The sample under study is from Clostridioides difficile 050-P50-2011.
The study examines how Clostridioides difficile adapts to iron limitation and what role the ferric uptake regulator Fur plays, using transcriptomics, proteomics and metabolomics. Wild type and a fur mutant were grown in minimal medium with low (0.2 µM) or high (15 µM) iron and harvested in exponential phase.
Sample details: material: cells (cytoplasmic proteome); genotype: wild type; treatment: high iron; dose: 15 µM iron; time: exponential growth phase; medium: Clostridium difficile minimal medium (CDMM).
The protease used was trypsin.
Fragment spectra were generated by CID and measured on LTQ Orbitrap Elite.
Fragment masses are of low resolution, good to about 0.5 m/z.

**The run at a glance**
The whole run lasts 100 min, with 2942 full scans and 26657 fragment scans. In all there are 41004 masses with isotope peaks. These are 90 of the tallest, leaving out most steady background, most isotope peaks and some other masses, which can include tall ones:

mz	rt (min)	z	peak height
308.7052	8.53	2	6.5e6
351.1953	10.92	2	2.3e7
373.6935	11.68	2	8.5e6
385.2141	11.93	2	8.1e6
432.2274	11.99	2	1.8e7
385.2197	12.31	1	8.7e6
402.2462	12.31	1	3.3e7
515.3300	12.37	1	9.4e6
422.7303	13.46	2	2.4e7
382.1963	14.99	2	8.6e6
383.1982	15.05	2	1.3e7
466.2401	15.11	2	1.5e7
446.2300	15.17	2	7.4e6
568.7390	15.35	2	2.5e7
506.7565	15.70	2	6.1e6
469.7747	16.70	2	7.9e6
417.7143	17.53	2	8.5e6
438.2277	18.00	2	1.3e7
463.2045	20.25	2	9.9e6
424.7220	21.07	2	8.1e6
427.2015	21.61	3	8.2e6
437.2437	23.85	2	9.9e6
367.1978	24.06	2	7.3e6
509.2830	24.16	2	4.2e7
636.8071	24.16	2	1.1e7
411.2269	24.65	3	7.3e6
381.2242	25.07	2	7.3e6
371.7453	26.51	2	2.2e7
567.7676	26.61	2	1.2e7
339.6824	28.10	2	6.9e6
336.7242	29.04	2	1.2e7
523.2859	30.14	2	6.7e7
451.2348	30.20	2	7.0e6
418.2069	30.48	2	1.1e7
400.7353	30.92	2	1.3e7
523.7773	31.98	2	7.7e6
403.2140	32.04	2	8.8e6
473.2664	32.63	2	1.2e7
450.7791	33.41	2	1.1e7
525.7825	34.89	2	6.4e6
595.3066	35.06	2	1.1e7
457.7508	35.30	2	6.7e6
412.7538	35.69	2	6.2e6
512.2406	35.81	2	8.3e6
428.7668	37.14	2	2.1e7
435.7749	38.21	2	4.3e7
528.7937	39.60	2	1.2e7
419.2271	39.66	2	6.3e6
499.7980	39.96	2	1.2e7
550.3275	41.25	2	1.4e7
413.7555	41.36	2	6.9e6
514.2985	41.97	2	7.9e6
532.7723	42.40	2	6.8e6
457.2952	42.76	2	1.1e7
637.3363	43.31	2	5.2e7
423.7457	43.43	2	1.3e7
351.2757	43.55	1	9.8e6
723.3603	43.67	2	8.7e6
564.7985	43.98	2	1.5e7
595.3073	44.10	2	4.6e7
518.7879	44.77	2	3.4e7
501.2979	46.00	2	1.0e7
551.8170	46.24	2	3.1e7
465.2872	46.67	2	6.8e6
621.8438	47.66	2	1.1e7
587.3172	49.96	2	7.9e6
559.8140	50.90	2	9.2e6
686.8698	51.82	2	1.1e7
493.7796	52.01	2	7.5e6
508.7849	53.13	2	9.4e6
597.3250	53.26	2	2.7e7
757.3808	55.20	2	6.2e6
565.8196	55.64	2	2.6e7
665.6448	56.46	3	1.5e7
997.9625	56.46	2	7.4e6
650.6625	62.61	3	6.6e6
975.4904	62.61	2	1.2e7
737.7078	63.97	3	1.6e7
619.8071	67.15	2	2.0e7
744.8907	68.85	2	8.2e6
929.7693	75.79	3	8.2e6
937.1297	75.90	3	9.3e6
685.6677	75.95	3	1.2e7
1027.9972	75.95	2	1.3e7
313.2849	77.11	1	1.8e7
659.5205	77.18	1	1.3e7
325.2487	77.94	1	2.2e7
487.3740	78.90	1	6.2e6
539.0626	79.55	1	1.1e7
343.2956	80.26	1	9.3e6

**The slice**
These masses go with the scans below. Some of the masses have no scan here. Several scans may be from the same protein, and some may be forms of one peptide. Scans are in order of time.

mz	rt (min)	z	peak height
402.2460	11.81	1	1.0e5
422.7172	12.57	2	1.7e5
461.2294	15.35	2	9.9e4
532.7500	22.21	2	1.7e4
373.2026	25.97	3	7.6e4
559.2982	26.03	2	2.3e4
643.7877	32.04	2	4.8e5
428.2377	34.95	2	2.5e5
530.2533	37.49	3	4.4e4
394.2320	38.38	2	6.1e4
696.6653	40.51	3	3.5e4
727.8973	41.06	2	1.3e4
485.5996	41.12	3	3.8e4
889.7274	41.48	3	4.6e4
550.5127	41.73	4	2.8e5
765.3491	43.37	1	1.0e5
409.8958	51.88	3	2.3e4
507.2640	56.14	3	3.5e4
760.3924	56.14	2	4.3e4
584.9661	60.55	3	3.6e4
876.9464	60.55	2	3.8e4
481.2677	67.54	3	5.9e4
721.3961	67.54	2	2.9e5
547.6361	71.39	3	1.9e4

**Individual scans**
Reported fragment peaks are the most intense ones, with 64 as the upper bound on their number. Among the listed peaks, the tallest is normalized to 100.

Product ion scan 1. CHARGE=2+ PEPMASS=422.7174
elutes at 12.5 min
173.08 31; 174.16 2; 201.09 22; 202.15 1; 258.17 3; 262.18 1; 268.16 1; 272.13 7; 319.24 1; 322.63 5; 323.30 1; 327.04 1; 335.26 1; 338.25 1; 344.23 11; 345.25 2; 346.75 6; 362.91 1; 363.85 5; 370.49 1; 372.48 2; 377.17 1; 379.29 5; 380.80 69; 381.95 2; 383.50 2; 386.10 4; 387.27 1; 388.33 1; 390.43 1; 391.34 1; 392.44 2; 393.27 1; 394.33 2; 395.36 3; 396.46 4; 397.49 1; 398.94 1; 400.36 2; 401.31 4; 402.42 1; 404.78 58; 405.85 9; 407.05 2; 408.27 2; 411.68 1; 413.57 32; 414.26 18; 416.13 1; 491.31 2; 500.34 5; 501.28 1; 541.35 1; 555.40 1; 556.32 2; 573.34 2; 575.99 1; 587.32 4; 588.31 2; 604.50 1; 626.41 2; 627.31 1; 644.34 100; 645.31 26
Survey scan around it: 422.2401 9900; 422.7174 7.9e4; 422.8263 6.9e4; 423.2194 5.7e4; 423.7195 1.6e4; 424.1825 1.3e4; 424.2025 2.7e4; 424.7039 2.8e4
Shortlist:
1. SLGSNNPR	secure
Labelled peaks: 173.08 = a2, 201.09 = b2, 258.17 = b3, 272.13 = y2, 379.29 = y7++, 386.10 = y3, 387.27 = y3 isotope, 413.57 = p-H2O++, 500.34 = y4, 501.28 = y4 isotope, 573.34 = b6, 587.32 = y5, 588.31 = y5 isotope, 626.41 = y6-H2O, 644.34 = y6, 645.31 = y6 isotope

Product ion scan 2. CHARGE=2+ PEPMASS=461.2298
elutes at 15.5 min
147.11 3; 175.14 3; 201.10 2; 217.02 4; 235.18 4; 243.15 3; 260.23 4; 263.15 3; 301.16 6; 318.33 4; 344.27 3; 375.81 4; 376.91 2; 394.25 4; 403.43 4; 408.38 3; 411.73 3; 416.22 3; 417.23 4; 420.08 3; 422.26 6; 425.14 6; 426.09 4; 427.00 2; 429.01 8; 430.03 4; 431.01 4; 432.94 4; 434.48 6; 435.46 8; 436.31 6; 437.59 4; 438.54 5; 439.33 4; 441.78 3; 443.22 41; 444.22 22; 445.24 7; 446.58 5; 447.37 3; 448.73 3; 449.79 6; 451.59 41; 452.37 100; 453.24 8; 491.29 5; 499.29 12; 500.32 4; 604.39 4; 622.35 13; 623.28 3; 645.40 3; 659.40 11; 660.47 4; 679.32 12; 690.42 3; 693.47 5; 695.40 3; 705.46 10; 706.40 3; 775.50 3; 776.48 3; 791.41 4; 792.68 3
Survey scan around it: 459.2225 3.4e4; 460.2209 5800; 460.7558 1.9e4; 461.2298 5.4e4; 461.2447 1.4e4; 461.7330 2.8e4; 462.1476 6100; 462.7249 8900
Shortlist: no peptide assigned

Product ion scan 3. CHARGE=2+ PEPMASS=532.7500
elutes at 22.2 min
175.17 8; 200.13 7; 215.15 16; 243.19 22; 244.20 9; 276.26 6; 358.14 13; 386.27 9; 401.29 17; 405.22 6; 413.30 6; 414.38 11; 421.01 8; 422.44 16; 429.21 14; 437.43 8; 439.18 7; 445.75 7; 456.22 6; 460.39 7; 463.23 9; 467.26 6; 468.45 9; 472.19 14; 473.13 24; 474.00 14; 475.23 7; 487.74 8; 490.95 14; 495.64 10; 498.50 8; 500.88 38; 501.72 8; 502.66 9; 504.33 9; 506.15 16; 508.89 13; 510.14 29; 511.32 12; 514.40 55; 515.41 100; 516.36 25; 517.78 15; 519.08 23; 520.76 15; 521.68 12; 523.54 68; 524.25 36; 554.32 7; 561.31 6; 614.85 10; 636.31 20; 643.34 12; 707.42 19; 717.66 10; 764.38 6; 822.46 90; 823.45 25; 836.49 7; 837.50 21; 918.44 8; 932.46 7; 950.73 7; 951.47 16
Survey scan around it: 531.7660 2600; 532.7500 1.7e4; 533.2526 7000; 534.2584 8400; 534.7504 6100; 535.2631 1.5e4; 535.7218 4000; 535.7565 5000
Shortlist:
1. LEDAVDQM[Oxidation]K	secure
Labelled peaks: 215.15 = a2, 243.19 = b2, 276.26 = y2-H2O, 358.14 = b3, 401.29 = a4, 405.22 = y3-NH3, 429.21 = b4, 467.26 = y8-H2O++, 523.54 = p-H2O++, 636.31 = y5, 643.34 = b6, 707.42 = y6, 822.46 = y7, 823.45 = y7 isotope, 918.44 = b8, 951.47 = y8

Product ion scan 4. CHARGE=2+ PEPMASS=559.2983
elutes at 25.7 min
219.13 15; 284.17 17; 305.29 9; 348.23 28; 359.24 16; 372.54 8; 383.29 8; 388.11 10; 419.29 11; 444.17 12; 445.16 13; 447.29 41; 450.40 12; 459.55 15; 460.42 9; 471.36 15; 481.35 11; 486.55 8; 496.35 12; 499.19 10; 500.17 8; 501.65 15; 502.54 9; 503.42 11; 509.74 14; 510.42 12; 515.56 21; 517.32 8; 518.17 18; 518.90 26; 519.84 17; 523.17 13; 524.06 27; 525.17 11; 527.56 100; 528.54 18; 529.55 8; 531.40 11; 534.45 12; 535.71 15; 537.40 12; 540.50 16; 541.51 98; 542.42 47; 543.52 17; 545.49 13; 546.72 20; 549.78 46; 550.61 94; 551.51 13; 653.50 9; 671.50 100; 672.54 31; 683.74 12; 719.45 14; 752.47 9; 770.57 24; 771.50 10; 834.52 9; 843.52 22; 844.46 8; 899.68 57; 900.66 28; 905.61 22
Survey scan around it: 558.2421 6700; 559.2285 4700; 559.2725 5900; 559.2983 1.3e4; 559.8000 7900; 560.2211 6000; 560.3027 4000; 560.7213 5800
Shortlist:
1. AM[Oxidation]EVPDAIKK	secure
Labelled peaks: 219.13 = b2, 348.23 = b3, 419.29 = a4, 447.29 = b4, 450.40 = y8++, 459.55 = y4, 486.55 = b9++, 524.06 = y9++, 550.61 = p-H2O++, 653.50 = y6-H2O, 671.50 = y6, 672.54 = y6 isotope, 770.57 = y7, 771.50 = y7 isotope, 843.52 = b8, 844.46 = b8 isotope, 899.68 = y8, 900.66 = y8 isotope

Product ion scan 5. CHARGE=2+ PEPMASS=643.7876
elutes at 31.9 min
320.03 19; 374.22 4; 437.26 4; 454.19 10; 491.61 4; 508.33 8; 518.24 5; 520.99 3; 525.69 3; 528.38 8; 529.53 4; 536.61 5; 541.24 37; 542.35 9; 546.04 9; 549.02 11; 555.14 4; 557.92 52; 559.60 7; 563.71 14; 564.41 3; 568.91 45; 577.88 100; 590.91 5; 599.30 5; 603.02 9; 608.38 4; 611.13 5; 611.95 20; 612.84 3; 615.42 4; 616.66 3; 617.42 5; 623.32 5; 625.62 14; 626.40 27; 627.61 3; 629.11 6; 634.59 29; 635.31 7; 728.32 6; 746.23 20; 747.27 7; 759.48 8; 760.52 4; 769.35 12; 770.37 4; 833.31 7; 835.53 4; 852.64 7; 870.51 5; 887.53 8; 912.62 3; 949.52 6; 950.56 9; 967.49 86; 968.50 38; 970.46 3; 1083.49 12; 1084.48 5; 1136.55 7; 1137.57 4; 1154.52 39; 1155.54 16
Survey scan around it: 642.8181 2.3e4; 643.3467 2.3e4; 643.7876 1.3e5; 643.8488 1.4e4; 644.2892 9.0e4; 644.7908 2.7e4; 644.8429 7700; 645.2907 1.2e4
Shortlist: unidentified

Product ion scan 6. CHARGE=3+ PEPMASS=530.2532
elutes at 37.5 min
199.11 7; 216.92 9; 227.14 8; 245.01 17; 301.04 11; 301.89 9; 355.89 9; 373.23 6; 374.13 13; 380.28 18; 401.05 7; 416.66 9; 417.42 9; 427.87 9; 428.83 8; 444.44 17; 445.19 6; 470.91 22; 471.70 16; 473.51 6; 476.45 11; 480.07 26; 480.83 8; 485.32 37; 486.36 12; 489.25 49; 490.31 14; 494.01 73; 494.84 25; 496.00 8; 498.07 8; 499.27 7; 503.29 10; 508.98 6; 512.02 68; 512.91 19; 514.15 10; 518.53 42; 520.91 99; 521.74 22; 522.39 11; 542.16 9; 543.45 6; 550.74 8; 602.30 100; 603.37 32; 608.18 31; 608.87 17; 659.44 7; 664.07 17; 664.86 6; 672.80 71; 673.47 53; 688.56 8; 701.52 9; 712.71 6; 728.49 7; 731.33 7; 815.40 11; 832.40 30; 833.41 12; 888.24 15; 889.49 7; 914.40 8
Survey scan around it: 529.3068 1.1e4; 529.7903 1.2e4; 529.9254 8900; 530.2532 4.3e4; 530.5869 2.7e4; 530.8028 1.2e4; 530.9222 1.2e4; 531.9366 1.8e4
Shortlist: no reliable match

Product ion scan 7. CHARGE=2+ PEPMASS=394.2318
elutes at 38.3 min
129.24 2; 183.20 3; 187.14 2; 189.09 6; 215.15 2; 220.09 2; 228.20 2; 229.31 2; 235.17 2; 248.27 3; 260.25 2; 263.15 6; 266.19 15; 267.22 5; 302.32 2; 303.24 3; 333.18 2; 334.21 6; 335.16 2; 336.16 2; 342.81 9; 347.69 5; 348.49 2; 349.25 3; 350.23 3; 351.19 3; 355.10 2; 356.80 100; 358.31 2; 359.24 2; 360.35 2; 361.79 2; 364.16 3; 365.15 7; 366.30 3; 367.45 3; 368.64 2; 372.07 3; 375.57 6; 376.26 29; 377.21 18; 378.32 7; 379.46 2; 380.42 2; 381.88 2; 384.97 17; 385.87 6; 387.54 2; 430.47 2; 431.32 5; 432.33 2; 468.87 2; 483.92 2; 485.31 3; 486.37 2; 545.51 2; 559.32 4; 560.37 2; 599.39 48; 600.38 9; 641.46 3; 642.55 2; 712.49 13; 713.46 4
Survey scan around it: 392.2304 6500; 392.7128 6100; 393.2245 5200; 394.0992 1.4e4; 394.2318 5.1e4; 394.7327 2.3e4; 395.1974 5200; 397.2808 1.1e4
Shortlist:
1. KVEELLG	probable
Labelled peaks: 189.09 = y2, 302.32 = y3, 356.80 = b6++, 431.32 = y4, 432.33 = y4 isotope, 599.39 = b5, 600.38 = b5 isotope, 641.46 = y6-H2O, 712.49 = b6, 713.46 = b6 isotope

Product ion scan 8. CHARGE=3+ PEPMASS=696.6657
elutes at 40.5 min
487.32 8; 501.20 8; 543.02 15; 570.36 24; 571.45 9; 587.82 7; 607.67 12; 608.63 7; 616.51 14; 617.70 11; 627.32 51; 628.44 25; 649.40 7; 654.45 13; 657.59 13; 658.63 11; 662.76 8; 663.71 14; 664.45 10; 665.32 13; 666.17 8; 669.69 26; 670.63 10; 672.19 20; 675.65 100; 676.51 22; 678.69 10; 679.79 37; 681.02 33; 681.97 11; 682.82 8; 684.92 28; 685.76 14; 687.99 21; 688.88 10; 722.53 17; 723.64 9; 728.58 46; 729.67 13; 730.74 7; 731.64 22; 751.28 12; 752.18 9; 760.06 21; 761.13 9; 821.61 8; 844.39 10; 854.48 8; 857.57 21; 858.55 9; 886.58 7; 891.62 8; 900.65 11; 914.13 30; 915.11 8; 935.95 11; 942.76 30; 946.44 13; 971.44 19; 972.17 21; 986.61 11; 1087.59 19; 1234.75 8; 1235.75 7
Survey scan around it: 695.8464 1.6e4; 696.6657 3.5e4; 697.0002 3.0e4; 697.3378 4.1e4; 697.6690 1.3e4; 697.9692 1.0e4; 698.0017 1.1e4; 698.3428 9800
Shortlist:
1. M[Oxidation]GGGGNQHVFTEETGPAIAAK	secure
Labelled peaks: 501.20 = b10++, 570.36 = y6, 571.45 = y6 isotope, 616.51 = b12++, 627.32 = y7, 628.44 = y7 isotope, 728.58 = y8, 729.67 = y8 isotope, 731.64 = b14++, 760.06 = b15++, 854.48 = b9, 857.57 = y9, 858.55 = y9 isotope, 891.62 = b18-H2O++, 900.65 = b18++, 914.13 = y18++, 935.95 = b19++, 942.76 = y19++, 971.44 = b20++ or y20++, 986.61 = y10, 1087.59 = y11, 1234.75 = y12, 1235.75 = y12 isotope

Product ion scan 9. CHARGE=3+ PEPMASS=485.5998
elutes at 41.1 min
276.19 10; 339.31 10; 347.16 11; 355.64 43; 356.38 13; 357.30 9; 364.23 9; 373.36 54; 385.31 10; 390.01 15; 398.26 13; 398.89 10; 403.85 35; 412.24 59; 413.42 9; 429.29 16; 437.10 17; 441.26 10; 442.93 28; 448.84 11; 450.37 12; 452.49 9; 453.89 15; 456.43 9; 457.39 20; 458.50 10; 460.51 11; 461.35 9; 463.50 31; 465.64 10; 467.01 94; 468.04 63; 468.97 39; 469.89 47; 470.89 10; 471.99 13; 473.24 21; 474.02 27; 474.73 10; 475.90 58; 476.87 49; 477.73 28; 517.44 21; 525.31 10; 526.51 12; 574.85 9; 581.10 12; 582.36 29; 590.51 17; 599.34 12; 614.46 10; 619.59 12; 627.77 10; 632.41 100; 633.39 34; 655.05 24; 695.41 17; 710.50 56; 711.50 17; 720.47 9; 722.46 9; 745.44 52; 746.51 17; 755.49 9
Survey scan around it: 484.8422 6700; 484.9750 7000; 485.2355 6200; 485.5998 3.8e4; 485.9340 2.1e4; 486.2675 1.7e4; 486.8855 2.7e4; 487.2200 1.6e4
Shortlist:
1. KPIDAGQLDLQEK	secure
Labelled peaks: 276.19 = y2, 339.31 = b3, 355.64 = b7++, 373.36 = y6++, 412.24 = b8++, 469.89 = b9++, 517.44 = y4 or b10-H2O++, 525.31 = b5, 526.51 = b10++, 582.36 = b6, 590.51 = b11++, 632.41 = y5, 633.39 = y5 isotope, 655.05 = b12++ or y12-H2O++, 710.50 = b7, 711.50 = b7 isotope, 745.44 = y6, 746.51 = y6 isotope

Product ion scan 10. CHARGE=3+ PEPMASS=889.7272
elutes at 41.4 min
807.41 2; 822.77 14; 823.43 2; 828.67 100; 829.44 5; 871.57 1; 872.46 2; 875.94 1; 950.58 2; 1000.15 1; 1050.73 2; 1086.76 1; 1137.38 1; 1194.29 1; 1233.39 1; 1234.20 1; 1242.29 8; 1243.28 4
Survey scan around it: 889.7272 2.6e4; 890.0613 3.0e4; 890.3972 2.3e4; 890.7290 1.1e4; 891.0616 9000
Shortlist:
1. AIPNTATVDEM[Oxidation]M[Oxidation]VSHGGYDNGDVNK	probable
Labelled peaks: 822.77 = y23-H2O+++ or y23-NH3+++, 828.67 = y15++ or y23+++, 950.58 = y17++, 1242.29 = y23++

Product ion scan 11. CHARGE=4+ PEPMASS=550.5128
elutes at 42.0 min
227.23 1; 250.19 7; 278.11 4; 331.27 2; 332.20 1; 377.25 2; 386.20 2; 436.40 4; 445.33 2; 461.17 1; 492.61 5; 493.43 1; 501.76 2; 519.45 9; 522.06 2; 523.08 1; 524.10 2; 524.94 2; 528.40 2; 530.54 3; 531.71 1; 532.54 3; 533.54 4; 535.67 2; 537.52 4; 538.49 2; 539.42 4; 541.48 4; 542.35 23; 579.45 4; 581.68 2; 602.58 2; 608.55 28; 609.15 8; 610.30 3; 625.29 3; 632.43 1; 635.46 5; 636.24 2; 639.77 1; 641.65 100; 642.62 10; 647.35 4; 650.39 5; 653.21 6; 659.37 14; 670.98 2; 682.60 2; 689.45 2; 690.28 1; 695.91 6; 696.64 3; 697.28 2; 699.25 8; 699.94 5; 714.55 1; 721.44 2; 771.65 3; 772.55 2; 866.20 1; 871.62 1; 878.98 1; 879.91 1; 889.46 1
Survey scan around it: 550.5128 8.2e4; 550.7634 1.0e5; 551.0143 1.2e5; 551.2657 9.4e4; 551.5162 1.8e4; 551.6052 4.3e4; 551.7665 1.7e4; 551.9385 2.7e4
Shortlist: unidentified

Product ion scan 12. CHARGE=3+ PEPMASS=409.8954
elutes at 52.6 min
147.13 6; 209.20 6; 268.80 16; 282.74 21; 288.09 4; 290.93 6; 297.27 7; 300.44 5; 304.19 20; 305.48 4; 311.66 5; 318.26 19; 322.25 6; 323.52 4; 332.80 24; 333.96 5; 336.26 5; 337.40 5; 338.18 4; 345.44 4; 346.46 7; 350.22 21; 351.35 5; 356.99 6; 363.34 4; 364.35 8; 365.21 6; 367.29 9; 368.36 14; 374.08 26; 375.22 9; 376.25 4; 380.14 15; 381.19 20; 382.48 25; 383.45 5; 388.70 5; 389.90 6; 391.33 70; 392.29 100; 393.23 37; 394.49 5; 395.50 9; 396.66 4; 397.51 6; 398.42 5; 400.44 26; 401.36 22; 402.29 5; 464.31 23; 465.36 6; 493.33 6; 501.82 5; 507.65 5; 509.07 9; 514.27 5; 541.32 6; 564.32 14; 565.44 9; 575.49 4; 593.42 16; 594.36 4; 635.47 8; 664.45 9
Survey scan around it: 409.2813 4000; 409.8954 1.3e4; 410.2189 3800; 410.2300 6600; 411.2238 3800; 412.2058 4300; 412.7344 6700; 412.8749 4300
Shortlist:
1. LHELAAEGFIK	secure
Labelled peaks: 147.13 = y1, 282.74 = b5++, 318.26 = b6++, 332.80 = y6++, 368.36 = y7++, 380.14 = b3, 464.31 = y4, 465.36 = y4 isotope, 493.33 = b4, 564.32 = b5, 593.42 = y5, 594.36 = y5 isotope, 635.47 = b6, 664.45 = y6

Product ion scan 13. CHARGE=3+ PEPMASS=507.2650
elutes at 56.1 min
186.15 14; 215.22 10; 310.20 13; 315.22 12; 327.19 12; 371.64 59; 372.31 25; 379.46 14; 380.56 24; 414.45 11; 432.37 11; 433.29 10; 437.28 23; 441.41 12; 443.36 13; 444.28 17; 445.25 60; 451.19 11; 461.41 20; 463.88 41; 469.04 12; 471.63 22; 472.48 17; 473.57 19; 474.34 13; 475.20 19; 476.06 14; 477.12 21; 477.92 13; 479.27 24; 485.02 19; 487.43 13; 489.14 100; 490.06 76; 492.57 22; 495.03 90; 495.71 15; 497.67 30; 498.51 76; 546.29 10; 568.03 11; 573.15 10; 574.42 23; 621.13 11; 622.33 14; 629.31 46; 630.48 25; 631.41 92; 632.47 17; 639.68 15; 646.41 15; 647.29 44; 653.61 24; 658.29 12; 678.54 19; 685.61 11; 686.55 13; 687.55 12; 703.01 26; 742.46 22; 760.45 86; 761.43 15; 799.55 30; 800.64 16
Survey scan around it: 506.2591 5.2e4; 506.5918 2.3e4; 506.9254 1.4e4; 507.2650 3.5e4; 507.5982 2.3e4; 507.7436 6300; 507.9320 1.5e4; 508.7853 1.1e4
Shortlist:
1. NM[Oxidation]VNATIEGLNSLK	secure
Labelled peaks: 437.28 = y8++, 444.28 = y4-NH3, 445.25 = b8++, 461.41 = y4, 475.20 = b4, 546.29 = b5, 574.42 = y5, 629.31 = b6-H2O, 630.48 = b6-H2O isotope, 631.41 = y6, 632.47 = y6 isotope, 647.29 = b6, 760.45 = y7, 761.43 = y7 isotope

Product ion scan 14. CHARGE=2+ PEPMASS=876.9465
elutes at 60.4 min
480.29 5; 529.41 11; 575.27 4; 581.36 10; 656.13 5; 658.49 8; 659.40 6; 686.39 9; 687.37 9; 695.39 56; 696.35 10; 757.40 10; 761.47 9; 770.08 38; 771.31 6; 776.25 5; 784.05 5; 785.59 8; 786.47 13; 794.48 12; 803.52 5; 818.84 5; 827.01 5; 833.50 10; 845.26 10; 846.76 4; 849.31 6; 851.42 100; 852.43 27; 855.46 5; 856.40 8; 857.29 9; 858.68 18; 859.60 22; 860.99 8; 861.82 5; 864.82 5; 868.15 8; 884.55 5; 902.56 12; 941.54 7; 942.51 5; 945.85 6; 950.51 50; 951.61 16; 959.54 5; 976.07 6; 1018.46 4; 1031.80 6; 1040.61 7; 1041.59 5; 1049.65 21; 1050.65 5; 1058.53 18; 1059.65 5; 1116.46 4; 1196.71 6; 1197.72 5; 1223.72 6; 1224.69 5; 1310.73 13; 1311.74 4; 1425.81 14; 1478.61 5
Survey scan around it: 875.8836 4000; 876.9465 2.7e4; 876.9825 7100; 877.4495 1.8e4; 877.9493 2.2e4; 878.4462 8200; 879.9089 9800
Shortlist:
1. TLLDNM[Oxidation]VVGVNTGFEK	secure
Labelled peaks: 480.29 = y4, 529.41 = a5, 581.36 = y5, 656.13 = y12++, 686.39 = b6-H2O, 695.39 = y6, 696.35 = y6 isotope, 770.08 = y14++, 785.59 = b7-H2O, 786.47 = b7-NH3, 794.48 = y7, 803.52 = b7, 833.50 = y8-H2O, 851.42 = y8, 852.43 = y8 isotope, 868.15 = p-H2O++, 884.55 = b8-H2O, 902.56 = b8, 941.54 = b9-H2O, 950.51 = y9, 951.61 = y9 isotope, 959.54 = b9, 1040.61 = b10-H2O, 1049.65 = y10, 1050.65 = y10 isotope, 1058.53 = b10, 1059.65 = b10 isotope, 1196.71 = y11, 1197.72 = y11 isotope, 1310.73 = y12, 1311.74 = y12 isotope, 1425.81 = y13

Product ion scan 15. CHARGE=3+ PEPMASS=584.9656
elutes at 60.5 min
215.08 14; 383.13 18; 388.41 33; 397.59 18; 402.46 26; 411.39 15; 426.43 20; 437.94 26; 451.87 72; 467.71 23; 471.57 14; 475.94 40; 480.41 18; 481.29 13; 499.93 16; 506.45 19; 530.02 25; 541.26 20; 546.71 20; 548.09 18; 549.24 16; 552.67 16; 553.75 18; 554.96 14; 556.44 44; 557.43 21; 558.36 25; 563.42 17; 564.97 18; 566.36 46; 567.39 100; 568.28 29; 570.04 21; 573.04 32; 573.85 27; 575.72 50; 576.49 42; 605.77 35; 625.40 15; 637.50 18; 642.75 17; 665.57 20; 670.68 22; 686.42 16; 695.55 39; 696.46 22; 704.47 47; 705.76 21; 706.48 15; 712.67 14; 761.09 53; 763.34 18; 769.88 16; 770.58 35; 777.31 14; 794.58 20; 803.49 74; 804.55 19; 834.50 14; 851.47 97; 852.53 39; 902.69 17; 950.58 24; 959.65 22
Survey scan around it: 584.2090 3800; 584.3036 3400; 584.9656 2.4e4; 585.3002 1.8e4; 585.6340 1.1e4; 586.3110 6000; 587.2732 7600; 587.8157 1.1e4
Same neutral mass as scan 14, in a different charge state and at about the same time. The peaks in common include scan 14's b7, b9, y6, y7, y8, y9 and y14++.
Shortlist:
1. TLLDNM[Oxidation]VVGVNTGFEK	secure
Labelled peaks: 426.43 = y8++, 451.87 = b8++, 475.94 = y9++, 480.41 = y4 or b9++, 530.02 = b10++, 637.50 = b12++, 686.42 = b6-H2O, 695.55 = y6, 696.46 = y6 isotope, 704.47 = b6, 769.88 = y14++, 794.58 = y7, 803.49 = b7, 804.55 = b7 isotope, 834.50 = y8-NH3, 851.47 = y8, 852.53 = y8 isotope, 950.58 = y9, 959.65 = b9

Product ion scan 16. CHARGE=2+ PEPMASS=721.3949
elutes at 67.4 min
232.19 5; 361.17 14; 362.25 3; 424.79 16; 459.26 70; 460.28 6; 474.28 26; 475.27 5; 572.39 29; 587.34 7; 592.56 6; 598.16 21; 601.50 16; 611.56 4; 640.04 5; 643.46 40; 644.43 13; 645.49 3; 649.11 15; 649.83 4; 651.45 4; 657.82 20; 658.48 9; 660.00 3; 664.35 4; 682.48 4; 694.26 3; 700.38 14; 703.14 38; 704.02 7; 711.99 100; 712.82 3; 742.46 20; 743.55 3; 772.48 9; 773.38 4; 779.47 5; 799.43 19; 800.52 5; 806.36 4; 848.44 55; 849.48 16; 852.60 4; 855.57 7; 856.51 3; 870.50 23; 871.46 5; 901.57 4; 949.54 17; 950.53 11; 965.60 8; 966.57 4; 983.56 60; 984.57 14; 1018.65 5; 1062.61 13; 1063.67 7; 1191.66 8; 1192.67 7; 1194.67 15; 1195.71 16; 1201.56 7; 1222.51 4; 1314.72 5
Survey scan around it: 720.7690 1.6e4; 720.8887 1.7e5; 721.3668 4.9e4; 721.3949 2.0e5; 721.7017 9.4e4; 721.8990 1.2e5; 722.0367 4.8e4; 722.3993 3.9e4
Shortlist:
1. DTLEQLVAIPSAGK	probable
Labelled peaks: 362.25 = y4, 459.26 = y5 or b4, 572.39 = y6, 587.34 = b5, 643.46 = y7, 644.43 = y7 isotope, 682.48 = b6-H2O, 700.38 = b6, 711.99 = p-H2O++, 742.46 = y8, 743.55 = y8 isotope, 799.43 = b7, 800.52 = b7 isotope, 852.60 = b8-H2O, 855.57 = y9, 856.51 = y9 isotope, 870.50 = b8, 871.46 = b8 isotope, 965.60 = b9-H2O or y10-H2O, 983.56 = y10, 984.57 = y10 isotope, 1062.61 = b10-H2O

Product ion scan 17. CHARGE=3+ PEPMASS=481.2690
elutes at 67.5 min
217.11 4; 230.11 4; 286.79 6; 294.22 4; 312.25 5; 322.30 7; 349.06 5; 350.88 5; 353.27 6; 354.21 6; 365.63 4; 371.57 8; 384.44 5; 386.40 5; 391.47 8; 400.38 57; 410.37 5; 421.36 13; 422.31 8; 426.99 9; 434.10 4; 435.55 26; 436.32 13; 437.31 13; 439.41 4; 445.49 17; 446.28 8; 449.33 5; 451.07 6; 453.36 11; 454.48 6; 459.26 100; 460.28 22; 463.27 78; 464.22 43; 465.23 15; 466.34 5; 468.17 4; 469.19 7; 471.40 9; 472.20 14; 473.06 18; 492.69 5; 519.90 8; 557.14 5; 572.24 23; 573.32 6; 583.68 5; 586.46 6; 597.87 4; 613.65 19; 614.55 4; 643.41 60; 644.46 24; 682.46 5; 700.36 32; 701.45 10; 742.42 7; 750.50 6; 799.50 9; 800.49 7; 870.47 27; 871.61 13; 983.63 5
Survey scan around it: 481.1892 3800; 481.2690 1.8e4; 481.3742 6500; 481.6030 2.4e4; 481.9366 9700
Same neutral mass as scan 16, at another charge and at about the same time. Recurring here: that scan's b6, b7, b8, y6, y7 and y8.
Shortlist:
1. DTLEQLVAIPSAGK	secure
Labelled peaks: 217.11 = b2, 312.25 = b3-H2O, 322.30 = y7++, 371.57 = y8++, 391.47 = b7-H2O++, 400.38 = b7++, 426.99 = b8-H2O++, 435.55 = b8++, 459.26 = y5 or b4, 572.24 = y6, 573.32 = y6 isotope, 613.65 = y12++, 643.41 = y7, 644.46 = y7 isotope, 700.36 = b6, 701.45 = b6 isotope, 742.42 = y8, 799.50 = b7, 870.47 = b8, 871.61 = b8 isotope

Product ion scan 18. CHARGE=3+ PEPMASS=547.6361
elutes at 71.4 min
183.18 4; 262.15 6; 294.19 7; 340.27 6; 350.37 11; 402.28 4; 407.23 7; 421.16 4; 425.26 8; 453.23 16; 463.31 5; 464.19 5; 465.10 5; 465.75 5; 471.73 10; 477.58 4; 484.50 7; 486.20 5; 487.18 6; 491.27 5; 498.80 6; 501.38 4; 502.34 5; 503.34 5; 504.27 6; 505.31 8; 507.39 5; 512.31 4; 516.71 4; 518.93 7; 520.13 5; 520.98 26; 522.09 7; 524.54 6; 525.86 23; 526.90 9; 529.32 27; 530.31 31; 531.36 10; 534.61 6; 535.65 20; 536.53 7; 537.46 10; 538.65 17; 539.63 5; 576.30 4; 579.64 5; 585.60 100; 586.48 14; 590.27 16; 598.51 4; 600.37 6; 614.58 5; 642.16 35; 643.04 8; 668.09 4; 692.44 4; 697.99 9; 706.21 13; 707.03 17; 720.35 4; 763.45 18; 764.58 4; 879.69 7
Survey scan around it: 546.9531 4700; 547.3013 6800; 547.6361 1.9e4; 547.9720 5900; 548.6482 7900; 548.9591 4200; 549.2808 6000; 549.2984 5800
Shortlist: none found

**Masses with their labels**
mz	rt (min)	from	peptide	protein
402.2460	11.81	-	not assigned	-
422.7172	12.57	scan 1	SLGSNNPR	rpsE
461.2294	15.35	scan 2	not assigned	-
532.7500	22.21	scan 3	LEDAVDQM[Oxidation]K	Hydantoinase/oxoprolinase family protein (A0A9P3YPD2)
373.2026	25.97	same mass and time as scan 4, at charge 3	AM[Oxidation]EVPDAIKK	rpsE
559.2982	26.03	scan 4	AM[Oxidation]EVPDAIKK	rpsE
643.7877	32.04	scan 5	not assigned	-
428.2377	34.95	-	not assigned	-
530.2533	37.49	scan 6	not assigned	-
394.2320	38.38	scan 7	KVEELLG	rpsE
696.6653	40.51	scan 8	M[Oxidation]GGGGNQHVFTEETGPAIAAK	prdB
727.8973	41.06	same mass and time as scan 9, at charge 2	KPIDAGQLDLQEK	rpsE
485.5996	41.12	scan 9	KPIDAGQLDLQEK	rpsE
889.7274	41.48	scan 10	AIPNTATVDEM[Oxidation]M[Oxidation]VSHGGYDNGDVNK	prdB
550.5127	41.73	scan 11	not assigned	-
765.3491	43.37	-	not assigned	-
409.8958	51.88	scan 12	LHELAAEGFIK	prdB
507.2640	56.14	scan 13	NM[Oxidation]VNATIEGLNSLK	rpsE
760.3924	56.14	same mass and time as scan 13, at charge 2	NM[Oxidation]VNATIEGLNSLK	rpsE
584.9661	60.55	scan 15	TLLDNM[Oxidation]VVGVNTGFEK	rplF
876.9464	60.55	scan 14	TLLDNM[Oxidation]VVGVNTGFEK	rplF
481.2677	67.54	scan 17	DTLEQLVAIPSAGK	prdB
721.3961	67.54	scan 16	DTLEQLVAIPSAGK	prdB
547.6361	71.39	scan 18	not assigned	-

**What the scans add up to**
- Scans 1, 4, 7, 9 and 13: 5 peptides of Small ribosomal subunit protein uS5 (rpsE, Q18CH3). These scans cover residues 5-17, 56-65, 130-151 and 163-169 of its 169 residues.
- Scans 8, 10, 12, 16 and 17: 4 peptides of D-proline reductase (Dithiol) protein PrdB (prdB, A0A9P4D9P8). These scans cover residues 61-85, 96-106, 116-136 and 216-229 of its 241 residues.